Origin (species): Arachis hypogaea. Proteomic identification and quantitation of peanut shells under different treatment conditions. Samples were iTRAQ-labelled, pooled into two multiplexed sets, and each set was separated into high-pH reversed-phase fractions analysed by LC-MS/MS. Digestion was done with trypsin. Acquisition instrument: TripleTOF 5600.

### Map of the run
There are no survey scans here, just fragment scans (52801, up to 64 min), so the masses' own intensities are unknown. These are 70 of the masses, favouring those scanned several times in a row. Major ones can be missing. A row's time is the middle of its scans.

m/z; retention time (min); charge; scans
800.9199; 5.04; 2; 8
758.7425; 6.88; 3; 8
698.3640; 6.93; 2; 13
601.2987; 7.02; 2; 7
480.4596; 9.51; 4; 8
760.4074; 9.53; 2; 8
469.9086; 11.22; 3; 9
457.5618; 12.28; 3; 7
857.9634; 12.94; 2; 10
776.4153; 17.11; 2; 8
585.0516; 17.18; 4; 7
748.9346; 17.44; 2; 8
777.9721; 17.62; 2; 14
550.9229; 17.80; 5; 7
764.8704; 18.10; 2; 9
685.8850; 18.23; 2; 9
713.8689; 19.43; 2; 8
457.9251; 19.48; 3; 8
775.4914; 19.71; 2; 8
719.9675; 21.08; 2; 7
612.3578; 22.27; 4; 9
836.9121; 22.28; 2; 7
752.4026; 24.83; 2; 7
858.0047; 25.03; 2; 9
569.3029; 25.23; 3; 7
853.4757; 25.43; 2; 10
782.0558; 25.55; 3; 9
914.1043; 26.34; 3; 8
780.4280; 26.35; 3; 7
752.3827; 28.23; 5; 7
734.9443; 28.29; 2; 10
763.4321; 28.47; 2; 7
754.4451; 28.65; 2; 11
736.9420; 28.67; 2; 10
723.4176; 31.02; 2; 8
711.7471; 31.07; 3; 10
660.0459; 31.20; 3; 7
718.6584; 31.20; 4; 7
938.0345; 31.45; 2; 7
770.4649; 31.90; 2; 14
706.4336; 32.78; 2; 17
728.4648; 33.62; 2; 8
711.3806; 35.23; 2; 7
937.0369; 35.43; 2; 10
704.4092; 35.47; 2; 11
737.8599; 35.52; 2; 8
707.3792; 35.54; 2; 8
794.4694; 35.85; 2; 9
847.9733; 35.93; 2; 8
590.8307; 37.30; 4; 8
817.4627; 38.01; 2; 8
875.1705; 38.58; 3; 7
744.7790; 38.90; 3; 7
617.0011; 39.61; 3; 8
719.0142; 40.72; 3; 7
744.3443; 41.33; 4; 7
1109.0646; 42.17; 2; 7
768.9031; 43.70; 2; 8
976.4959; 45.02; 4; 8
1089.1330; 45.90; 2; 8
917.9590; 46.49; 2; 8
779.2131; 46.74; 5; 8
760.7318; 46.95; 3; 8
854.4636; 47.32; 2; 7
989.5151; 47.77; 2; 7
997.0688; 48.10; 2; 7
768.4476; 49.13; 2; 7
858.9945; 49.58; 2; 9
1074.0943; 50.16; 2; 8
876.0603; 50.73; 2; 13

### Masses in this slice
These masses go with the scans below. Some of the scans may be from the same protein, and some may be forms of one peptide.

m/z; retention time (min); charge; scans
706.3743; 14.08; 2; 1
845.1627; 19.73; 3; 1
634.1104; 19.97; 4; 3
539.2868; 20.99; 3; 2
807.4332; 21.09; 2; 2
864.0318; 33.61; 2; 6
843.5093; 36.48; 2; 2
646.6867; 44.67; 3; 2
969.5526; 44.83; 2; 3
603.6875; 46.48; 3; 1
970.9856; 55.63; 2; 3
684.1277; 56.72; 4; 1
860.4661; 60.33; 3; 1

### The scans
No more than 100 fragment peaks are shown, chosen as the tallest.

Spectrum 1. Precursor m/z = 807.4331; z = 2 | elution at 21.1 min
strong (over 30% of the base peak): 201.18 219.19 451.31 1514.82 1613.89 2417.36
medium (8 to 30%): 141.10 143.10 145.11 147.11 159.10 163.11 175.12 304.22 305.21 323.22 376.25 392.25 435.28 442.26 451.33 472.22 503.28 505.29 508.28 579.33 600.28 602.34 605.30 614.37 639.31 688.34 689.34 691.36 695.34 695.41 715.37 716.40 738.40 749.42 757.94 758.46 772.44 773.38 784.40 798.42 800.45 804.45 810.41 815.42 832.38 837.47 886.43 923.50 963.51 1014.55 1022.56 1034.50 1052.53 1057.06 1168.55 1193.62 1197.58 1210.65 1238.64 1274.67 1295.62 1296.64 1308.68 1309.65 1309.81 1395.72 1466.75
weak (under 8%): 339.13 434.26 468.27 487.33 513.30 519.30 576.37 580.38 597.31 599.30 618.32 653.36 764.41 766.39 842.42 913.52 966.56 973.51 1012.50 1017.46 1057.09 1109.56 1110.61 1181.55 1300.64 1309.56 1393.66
Peaks accounted for:
810.41: y4
923.50: y5 +L
1109.56: y6 +W
1238.64: y7 +E
376.25: b1 +[iTRAQ8plex]-A
505.29: b2 +E
804.45: b4 +WL
1034.50: b6 +DD
798.42: prec-H2O++
305.21: tag ion
Interpretation: [iTRAQ8plex]-AEWLDDEK[iTRAQ8plex]
ID confidence: fairly high, 90%

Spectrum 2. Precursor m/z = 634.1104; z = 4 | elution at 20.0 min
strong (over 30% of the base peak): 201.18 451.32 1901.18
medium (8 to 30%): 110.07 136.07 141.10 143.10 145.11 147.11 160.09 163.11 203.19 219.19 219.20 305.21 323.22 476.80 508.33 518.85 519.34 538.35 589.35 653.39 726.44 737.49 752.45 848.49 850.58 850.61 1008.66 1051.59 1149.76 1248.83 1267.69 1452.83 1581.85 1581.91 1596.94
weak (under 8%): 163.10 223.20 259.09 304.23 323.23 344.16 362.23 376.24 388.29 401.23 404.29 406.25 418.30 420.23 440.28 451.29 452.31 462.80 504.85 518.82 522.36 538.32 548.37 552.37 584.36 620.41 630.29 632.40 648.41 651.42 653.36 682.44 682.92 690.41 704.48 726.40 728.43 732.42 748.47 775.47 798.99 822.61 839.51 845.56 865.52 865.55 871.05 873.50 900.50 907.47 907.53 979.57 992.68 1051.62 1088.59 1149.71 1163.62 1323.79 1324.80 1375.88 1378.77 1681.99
Peaks accounted for:
451.32: y1 +K[iTRAQ8plex]
552.37: y2 +T
726.44: y4 +SS
839.51: y5 +I
406.25: b1 +[iTRAQ8plex]-T
476.80: b3++ +NK[iTRAQ8plex]
589.35: b5++ +PQ
1324.80: b6 +F
1452.83: b7 +Q
1581.91: b8 +E
305.21: tag ion
Interpretation: [iTRAQ8plex]-TNK[iTRAQ8plex]PQFQEIISSTK[iTRAQ8plex]
ID confidence: fairly high, 90%

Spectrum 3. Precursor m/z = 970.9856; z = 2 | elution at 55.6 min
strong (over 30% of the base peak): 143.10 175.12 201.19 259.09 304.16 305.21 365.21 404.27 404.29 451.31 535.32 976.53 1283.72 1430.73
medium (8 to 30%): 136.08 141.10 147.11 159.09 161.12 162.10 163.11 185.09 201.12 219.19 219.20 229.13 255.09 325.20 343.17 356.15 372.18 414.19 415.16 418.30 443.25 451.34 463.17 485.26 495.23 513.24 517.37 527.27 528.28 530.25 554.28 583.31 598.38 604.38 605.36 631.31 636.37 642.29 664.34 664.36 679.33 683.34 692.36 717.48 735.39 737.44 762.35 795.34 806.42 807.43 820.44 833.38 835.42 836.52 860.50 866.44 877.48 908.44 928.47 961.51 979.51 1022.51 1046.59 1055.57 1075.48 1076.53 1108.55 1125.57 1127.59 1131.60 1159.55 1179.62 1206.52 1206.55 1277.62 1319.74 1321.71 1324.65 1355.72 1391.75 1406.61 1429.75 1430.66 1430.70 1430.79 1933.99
Peaks accounted for:
175.12: y1 +R
304.16: y2 +E
530.25: y4 +PE
631.31: y5 +T
762.35: y6 +M
833.38: y7 +A
1206.55: y10 +MIE
1406.61: y12 +EA
535.32: b2 +[iTRAQ8plex]-VM
664.36: b3 +E
735.39: b4 +A
866.44: b5 +M
979.51: b6 +I
1108.55: b7 +E
1179.62: b8 +A
513.24: y4-NH3
961.51: b6-H2O
636.37: a3
305.21: tag ion
Interpretation: [iTRAQ8plex]-VMEAMIEAMTPEER
ID confidence: high, 99%

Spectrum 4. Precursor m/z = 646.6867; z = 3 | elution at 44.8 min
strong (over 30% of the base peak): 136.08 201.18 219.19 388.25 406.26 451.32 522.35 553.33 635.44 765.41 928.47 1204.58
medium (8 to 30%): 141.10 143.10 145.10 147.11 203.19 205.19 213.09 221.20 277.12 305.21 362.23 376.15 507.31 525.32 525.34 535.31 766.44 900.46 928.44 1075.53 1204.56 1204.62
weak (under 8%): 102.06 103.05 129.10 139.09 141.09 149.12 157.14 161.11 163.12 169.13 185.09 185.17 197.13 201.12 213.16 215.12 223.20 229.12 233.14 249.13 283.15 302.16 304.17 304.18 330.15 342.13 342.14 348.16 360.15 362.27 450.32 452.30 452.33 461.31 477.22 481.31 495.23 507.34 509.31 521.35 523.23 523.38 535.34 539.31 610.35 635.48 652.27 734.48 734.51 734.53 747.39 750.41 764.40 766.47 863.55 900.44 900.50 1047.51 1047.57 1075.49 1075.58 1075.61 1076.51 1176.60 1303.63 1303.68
Peaks accounted for:
451.32: y1 +K[iTRAQ8plex]
522.35: y2 +A
635.44: y3 +L
734.51: y4 +V
863.55: y5 +E
406.26: b1 +[iTRAQ8plex]-T
553.33: b2 +F
765.41: b4 +PD
928.47: b5 +Y
1075.53: b6 +F
1204.58: b7 +E
535.31: b2-H2O
747.39: b4-H2O
277.12: int(FE)
360.15: int(FPD)
136.08: Imm-Y
305.21: tag ion
Interpretation: [iTRAQ8plex]-TFPDYFEVLAK[iTRAQ8plex]
ID confidence: high, 99%

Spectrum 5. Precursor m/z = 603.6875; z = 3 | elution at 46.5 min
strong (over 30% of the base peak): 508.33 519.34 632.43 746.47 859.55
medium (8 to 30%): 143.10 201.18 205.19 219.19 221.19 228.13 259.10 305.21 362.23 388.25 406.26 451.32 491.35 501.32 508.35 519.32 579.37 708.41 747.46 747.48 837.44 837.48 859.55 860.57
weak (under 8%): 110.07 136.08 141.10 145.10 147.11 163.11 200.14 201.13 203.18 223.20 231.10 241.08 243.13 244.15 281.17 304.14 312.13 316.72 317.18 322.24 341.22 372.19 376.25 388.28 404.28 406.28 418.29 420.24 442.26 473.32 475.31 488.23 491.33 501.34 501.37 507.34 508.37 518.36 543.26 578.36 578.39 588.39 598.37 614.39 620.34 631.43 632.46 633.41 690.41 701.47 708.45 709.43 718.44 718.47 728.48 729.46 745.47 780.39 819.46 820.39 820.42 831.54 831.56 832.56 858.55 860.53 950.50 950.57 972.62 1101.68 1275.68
Peaks accounted for:
451.32: y1 +K[iTRAQ8plex]
508.33: y2 +G
579.37: y3 +A
708.41: y4 +E
837.44: y5 +E
406.26: b1 +[iTRAQ8plex]-T
519.34: b2 +L
632.43: b3 +L
746.47: b4 +N
859.55: b5 +L
972.62: b6 +I
1101.68: b7 +E
690.41: y4-H2O
819.46: y5-H2O
820.42: y5-NH3
501.32: b2-H2O
491.35: a2
200.14: int(LN-CO)
228.13: int(LN)
243.13: int(IE)
Interpretation: [iTRAQ8plex]-TLLNLIEEAGK[iTRAQ8plex]
ID confidence: high, 99%

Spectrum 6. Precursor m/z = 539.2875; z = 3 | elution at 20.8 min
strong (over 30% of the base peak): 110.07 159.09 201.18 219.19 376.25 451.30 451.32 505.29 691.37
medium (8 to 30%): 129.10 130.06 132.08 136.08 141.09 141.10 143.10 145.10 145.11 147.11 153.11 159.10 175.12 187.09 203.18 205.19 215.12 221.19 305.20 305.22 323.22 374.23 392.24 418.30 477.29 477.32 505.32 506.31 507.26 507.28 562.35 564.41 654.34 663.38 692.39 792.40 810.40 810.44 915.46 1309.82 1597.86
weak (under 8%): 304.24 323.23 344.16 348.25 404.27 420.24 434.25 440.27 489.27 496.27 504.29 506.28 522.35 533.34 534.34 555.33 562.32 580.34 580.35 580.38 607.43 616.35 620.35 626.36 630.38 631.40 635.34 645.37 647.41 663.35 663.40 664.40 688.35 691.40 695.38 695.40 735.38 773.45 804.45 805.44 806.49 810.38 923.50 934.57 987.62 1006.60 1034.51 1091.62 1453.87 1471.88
Peaks accounted for:
451.32: y1 +K[iTRAQ8plex]
580.35: y2 +E
695.38: y3 +D
810.40: y4 +D
923.50: y5 +L
376.25: b1 +[iTRAQ8plex]-A
505.29: b2 +E
691.37: b3 +W
804.45: b4 +L
1034.51: b6 +DD
562.35: y2-H2O
792.40: y4-H2O
348.25: a1
477.29: a2
663.38: a3
159.09: Imm-W
Interpretation: [iTRAQ8plex]-AEWLDDEK[iTRAQ8plex] at M+2
ID confidence: high, 99%

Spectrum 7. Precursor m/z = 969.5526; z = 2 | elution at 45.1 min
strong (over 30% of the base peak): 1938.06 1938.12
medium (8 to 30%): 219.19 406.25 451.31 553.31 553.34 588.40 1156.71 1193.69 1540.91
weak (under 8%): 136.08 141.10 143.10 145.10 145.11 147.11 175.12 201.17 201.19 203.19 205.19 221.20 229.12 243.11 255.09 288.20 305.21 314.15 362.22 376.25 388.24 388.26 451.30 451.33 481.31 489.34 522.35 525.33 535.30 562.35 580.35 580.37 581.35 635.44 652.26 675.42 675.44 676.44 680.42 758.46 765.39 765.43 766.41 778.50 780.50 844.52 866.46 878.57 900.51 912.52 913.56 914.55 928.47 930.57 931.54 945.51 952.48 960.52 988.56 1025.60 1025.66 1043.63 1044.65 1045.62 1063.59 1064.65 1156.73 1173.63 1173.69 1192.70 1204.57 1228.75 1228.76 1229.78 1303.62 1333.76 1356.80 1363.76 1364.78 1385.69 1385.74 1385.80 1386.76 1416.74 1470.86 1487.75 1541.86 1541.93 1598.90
Same neutral mass as scan 4, at another charge and at about the same time. The peaks in common include that scan's b1, b2, b5, b7, y1, y2 and y3.
Peaks accounted for:
451.31: y1 +K[iTRAQ8plex]
522.35: y2 +A
635.44: y3 +L
1173.69: y7
1385.74: y9 +PD
406.25: b1 +[iTRAQ8plex]-T
553.34: b2 +F
928.47: b5 +PDY
1204.57: b7 +FE
1416.74: b9 +VL
1487.75: b10 +A
525.33: a2
136.08: Imm-Y
305.21: tag ion
Interpretation: [iTRAQ8plex]-TFPDYFEVLAK[iTRAQ8plex]
ID confidence: high, 99%

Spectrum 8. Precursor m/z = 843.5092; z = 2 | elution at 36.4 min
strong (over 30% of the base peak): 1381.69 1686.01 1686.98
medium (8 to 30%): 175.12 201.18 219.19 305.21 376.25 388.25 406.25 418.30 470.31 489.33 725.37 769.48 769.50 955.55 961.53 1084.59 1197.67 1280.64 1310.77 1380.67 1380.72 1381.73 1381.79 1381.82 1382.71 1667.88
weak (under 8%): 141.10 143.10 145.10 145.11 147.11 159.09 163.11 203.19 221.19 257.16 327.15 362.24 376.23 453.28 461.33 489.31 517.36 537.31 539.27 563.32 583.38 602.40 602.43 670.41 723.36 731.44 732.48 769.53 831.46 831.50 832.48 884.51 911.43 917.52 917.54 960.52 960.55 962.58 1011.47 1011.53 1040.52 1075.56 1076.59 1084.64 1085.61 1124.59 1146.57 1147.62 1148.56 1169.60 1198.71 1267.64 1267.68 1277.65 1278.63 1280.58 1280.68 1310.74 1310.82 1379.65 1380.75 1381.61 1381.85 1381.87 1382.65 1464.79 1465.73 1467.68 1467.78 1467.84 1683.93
Peaks accounted for:
175.12: y1 +R
470.31: y4 +PVV
583.38: y5 +L
670.41: y6 +S
769.50: y7 +V
884.51: y8 +D
955.55: y9 +A
1084.59: y10 +E
1197.67: y11 +L
1310.77: y12 +L
376.25: b1 +[iTRAQ8plex]-A
489.33: b2 +L
602.40: b3 +L
731.44: b4 +E
917.52: b6 +AD
257.16: y2-NH3
453.28: y4-NH3
1085.61: b8-H2O
1198.71: b9-H2O
461.33: a2
1686.01: prec
305.21: tag ion
Interpretation: [iTRAQ8plex]-ALLEADVSLPVVR
ID confidence: high, 99%

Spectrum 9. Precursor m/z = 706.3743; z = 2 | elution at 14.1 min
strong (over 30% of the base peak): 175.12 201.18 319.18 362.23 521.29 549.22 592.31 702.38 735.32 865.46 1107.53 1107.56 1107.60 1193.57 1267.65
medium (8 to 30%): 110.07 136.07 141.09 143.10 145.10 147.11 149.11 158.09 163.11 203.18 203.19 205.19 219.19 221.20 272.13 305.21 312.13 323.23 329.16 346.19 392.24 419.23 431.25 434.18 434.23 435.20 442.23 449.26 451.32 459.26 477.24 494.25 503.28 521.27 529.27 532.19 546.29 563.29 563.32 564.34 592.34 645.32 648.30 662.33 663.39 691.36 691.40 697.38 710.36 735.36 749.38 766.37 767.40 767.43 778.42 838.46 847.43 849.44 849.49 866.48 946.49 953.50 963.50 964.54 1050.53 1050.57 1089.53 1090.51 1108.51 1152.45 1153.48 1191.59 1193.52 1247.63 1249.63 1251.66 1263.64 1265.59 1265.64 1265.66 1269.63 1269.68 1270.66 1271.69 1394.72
Peaks accounted for:
175.12: y1 +R
346.19: y3 +GN
459.26: y4 +I
546.29: y5 +S
702.38: y7 +GV
963.50: y9 +NF
1050.53: y10 +S
362.23: b1 +[iTRAQ8plex]-G
563.32: b3 +SN
710.36: b4 +F
767.40: b5 +G
866.48: b6 +V
953.50: b7 +S
158.09: y1-NH3
272.13: y2-NH3
329.16: y3-NH3
442.23: y4-NH3
529.27: y5-NH3
946.49: y9-NH3
431.25: b2-H2O
749.38: b5-H2O
849.44: b6-NH3
697.38: prec-H2O++
305.21: tag ion
Interpretation: [iTRAQ8plex]-GSNFGVSIGNR
ID confidence: high, 99%

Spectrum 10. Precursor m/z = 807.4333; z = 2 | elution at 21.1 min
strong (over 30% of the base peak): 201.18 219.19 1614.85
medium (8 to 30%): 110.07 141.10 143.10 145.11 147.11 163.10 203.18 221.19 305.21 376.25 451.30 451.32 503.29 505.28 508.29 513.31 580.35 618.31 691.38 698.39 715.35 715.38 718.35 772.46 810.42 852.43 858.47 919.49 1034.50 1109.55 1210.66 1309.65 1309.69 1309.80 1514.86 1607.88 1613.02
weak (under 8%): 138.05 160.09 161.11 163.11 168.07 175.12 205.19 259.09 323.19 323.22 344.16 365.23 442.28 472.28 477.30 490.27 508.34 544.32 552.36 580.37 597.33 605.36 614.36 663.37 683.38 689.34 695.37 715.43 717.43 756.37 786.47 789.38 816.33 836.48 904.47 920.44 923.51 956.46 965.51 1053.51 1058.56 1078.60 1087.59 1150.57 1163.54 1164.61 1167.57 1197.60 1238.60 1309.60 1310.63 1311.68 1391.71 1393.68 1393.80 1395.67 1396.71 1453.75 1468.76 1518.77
The same precursor as scan 1 and at about the same time. Shared peaks include scan 1's b1, b2, b6, y4 and y5.
Peaks accounted for:
451.32: y1 +K[iTRAQ8plex]
580.35: y2 +E
810.42: y4 +DD
923.51: y5 +L
1238.60: y7 +EW
376.25: b1 +[iTRAQ8plex]-A
505.28: b2 +E
691.38: b3 +W
919.49: b5 +LD
1034.50: b6 +D
1163.54: b7 +E
477.30: a2
663.37: a3
305.21: tag ion
Interpretation: [iTRAQ8plex]-AEWLDDEK[iTRAQ8plex]
ID confidence: fairly high, 90%

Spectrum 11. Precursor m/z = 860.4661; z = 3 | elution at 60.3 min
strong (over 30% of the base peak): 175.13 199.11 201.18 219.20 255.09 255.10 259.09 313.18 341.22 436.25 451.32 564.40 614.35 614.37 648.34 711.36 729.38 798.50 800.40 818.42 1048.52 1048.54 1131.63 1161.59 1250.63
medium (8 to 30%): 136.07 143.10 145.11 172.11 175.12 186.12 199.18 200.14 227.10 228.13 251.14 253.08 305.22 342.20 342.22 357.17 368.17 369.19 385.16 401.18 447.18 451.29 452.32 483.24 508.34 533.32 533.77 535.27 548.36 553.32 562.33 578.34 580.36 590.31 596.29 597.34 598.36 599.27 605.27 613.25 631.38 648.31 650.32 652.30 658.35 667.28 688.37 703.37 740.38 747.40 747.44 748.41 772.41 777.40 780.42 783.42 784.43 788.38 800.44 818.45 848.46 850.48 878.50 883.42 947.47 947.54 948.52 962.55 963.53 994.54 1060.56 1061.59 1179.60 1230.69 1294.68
Peaks accounted for:
175.12: y1 +R
614.37: y6
729.38: y7 +N[Deamidated]
800.44: y8 +A
1060.56: y10 +LF
1131.63: y11 +A
1230.69: y12 +V
436.25: b1 +[iTRAQ8plex]-M
648.34: b3 +PD
747.40: b4 +V
818.45: b5 +A
1179.60: b8 +M[Oxidation]TL
1250.63: b9 +A
342.22: y3-NH3
597.34: y6-NH3
947.47: b6-H2O
1048.52: b7-H2O
1161.59: b8-H2O
341.22: int(AVVA)
Interpretation: [iTRAQ8plex]-MPDVAM[Oxidation]TLAVVALFAN[Deamidated]GPTAIR
ID confidence: high, 99%

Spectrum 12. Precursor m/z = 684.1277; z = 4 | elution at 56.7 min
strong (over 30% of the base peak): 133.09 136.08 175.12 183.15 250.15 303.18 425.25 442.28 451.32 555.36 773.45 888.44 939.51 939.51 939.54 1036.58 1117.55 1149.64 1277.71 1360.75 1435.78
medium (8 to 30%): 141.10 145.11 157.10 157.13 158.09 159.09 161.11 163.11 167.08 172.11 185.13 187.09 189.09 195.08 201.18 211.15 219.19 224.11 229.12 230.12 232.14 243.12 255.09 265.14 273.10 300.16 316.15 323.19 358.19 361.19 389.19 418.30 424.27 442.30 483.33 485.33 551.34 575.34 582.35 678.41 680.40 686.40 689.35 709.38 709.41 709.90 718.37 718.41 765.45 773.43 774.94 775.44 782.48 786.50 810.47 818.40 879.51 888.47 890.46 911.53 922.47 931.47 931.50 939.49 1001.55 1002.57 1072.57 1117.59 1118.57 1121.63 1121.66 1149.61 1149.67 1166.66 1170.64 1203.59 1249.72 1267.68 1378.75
Peaks accounted for:
175.12: y1 +R
232.14: y2 +G
442.28: y4 +PI
555.36: y5 +I
686.40: y6 +M
773.43: y7 +S
888.47: y8 +D
1001.55: y9 +I
1072.57: y10 +A
810.47: b4
939.51: b5 +E
1036.58: b6 +P
1149.67: b7 +L
575.34: b7++
1277.71: b8 +Q
1378.75: b9 +T
1435.78: b10 +G
774.94: b11++ +L
158.09: y1-NH3
425.25: y4-NH3
1360.75: b9-H2O
709.38: b10-H2O++
782.48: a4
911.53: a5
1121.66: a7
1249.72: a8
316.15: int(IDS)
136.08: Imm-Y
775.44: b11++ 13C
Interpretation: [iTRAQ8plex]-RSVYEPLQTGLIAIDSMIPIGR
ID confidence: high, 99%

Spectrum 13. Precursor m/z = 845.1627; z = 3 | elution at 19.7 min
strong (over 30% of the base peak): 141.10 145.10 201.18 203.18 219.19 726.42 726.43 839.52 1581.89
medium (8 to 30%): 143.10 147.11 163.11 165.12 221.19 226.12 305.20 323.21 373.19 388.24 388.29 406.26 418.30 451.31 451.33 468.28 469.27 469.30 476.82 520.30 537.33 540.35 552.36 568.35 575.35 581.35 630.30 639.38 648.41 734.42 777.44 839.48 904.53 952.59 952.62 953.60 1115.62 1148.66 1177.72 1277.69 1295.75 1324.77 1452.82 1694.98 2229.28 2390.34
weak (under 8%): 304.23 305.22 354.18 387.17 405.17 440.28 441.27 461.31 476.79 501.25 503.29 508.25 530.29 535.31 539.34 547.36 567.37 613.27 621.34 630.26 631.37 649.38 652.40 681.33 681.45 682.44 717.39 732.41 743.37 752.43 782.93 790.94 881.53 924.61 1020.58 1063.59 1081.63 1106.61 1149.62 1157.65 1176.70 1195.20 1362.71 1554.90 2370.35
The same neutral mass as scan 2, at another charge and at about the same time. Recurring here: that scan's b1, b6, b7, b8, y2, y4 and y5.
Peaks accounted for:
552.36: y2 +TK[iTRAQ8plex]
726.43: y4 +SS
839.52: y5 +I
1081.63: y7 +EI
406.26: b1 +[iTRAQ8plex]-T
520.30: b2 +N
952.59: b3 +K[iTRAQ8plex]
1177.72: b5 +PQ
1324.77: b6 +F
1452.82: b7 +Q
1581.89: b8 +E
1694.98: b9 +I
904.53: b10++ +I
782.93: b8-NH3++
924.61: a3
839.48: prec-NH3+++
405.17: int(FQE)
743.37: int(PQFQEI)
Interpretation: [iTRAQ8plex]-TNK[iTRAQ8plex]PQFQEIISSTK[iTRAQ8plex]
ID confidence: high, 99%

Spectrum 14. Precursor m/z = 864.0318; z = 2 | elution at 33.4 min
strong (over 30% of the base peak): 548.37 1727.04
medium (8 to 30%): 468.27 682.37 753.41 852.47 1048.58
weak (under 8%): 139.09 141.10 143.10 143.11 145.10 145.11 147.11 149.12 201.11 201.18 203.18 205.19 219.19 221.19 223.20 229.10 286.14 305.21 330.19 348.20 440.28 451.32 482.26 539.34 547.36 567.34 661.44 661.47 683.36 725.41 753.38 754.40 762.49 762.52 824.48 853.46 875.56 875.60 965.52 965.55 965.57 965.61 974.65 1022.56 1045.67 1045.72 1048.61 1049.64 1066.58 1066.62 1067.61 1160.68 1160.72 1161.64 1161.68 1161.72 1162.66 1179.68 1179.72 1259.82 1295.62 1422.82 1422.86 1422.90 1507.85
Peaks accounted for:
451.32: y1 +K[iTRAQ8plex]
548.37: y2 +P
661.44: y3 +I
762.49: y4 +T
875.60: y5 +L
974.65: y6 +V
1160.72: y8 +DA
468.27: b1 +[iTRAQ8plex]-Y
567.34: b2 +V
682.37: b3 +D
753.41: b4 +A
852.47: b5 +V
965.57: b6 +L
1066.62: b7 +T
1179.68: b8 +I
1048.61: b7-H2O
1161.68: b8-H2O
440.28: a1
539.34: a2
725.41: a4
824.48: a5
1727.04: prec
286.14: int(VDA)
305.21: tag ion
Interpretation: [iTRAQ8plex]-YVDAVLTIPK[iTRAQ8plex]
ID confidence: high, 99%

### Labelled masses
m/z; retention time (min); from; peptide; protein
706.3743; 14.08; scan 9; [iTRAQ8plex]-GSNFGVSIGNR; 3-cyanoalanine hydratase (A0A445A437)
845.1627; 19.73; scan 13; [iTRAQ8plex]-TNK[iTRAQ8plex]PQFQEIISSTK[iTRAQ8plex]; atpA
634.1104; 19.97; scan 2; [iTRAQ8plex]-TNK[iTRAQ8plex]PQFQEIISSTK[iTRAQ8plex]; atpA
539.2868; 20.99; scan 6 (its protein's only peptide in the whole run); [iTRAQ8plex]-AEWLDDEK[iTRAQ8plex] at M+2; Amine oxidase domain-containing protein (A0A445CHA8) (rests on one peptide)
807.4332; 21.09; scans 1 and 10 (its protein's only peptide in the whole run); [iTRAQ8plex]-AEWLDDEK[iTRAQ8plex]; Amine oxidase domain-containing protein (A0A445CHA8) (rests on one peptide)
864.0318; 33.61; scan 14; [iTRAQ8plex]-YVDAVLTIPK[iTRAQ8plex]; UDP-arabinopyranose mutase (A0A445D5H5)
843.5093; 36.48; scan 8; [iTRAQ8plex]-ALLEADVSLPVVR; signal-recognition-particle GTPase (A0A445CQI5)
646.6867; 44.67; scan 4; [iTRAQ8plex]-TFPDYFEVLAK[iTRAQ8plex]; 3-phosphoshikimate 1-carboxyvinyltransferase (A0A445E9D3)
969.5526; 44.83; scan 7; [iTRAQ8plex]-TFPDYFEVLAK[iTRAQ8plex]; 3-phosphoshikimate 1-carboxyvinyltransferase (A0A445E9D3)
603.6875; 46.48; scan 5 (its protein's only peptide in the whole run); [iTRAQ8plex]-TLLNLIEEAGK[iTRAQ8plex]; Small ribosomal subunit protein mS35 mitochondrial conserved domain-containing protein (A0A445DLP5) (rests on one peptide)
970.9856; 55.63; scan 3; [iTRAQ8plex]-VMEAMIEAMTPEER; signal-recognition-particle GTPase (A0A445CQI5)
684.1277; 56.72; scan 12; [iTRAQ8plex]-RSVYEPLQTGLIAIDSMIPIGR; atpA
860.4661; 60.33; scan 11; [iTRAQ8plex]-MPDVAM[Oxidation]TLAVVALFAN[Deamidated]GPTAIR; 3-phosphoshikimate 1-carboxyvinyltransferase (A0A445E9D3)

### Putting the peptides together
- Scans 2, 12 and 13: 2 peptides of ATP synthase subunit alpha, chloroplastic (atpA, A0A191UJ70). These scans cover residues 141-162 and 467-480 of its 510 residues.
- Scans 3 and 8: 2 peptides of signal-recognition-particle GTPase (Ahy_A06g028200, A0A445CQI5). These scans cover residues 166-178 and 501-514 of its 728 residues.
- Scans 4, 7 and 11: 2 peptides of 3-phosphoshikimate 1-carboxyvinyltransferase (Ahy_A02g006334, A0A445E9D3). These scans cover residues 411-432 and 512-522 of its 526 residues.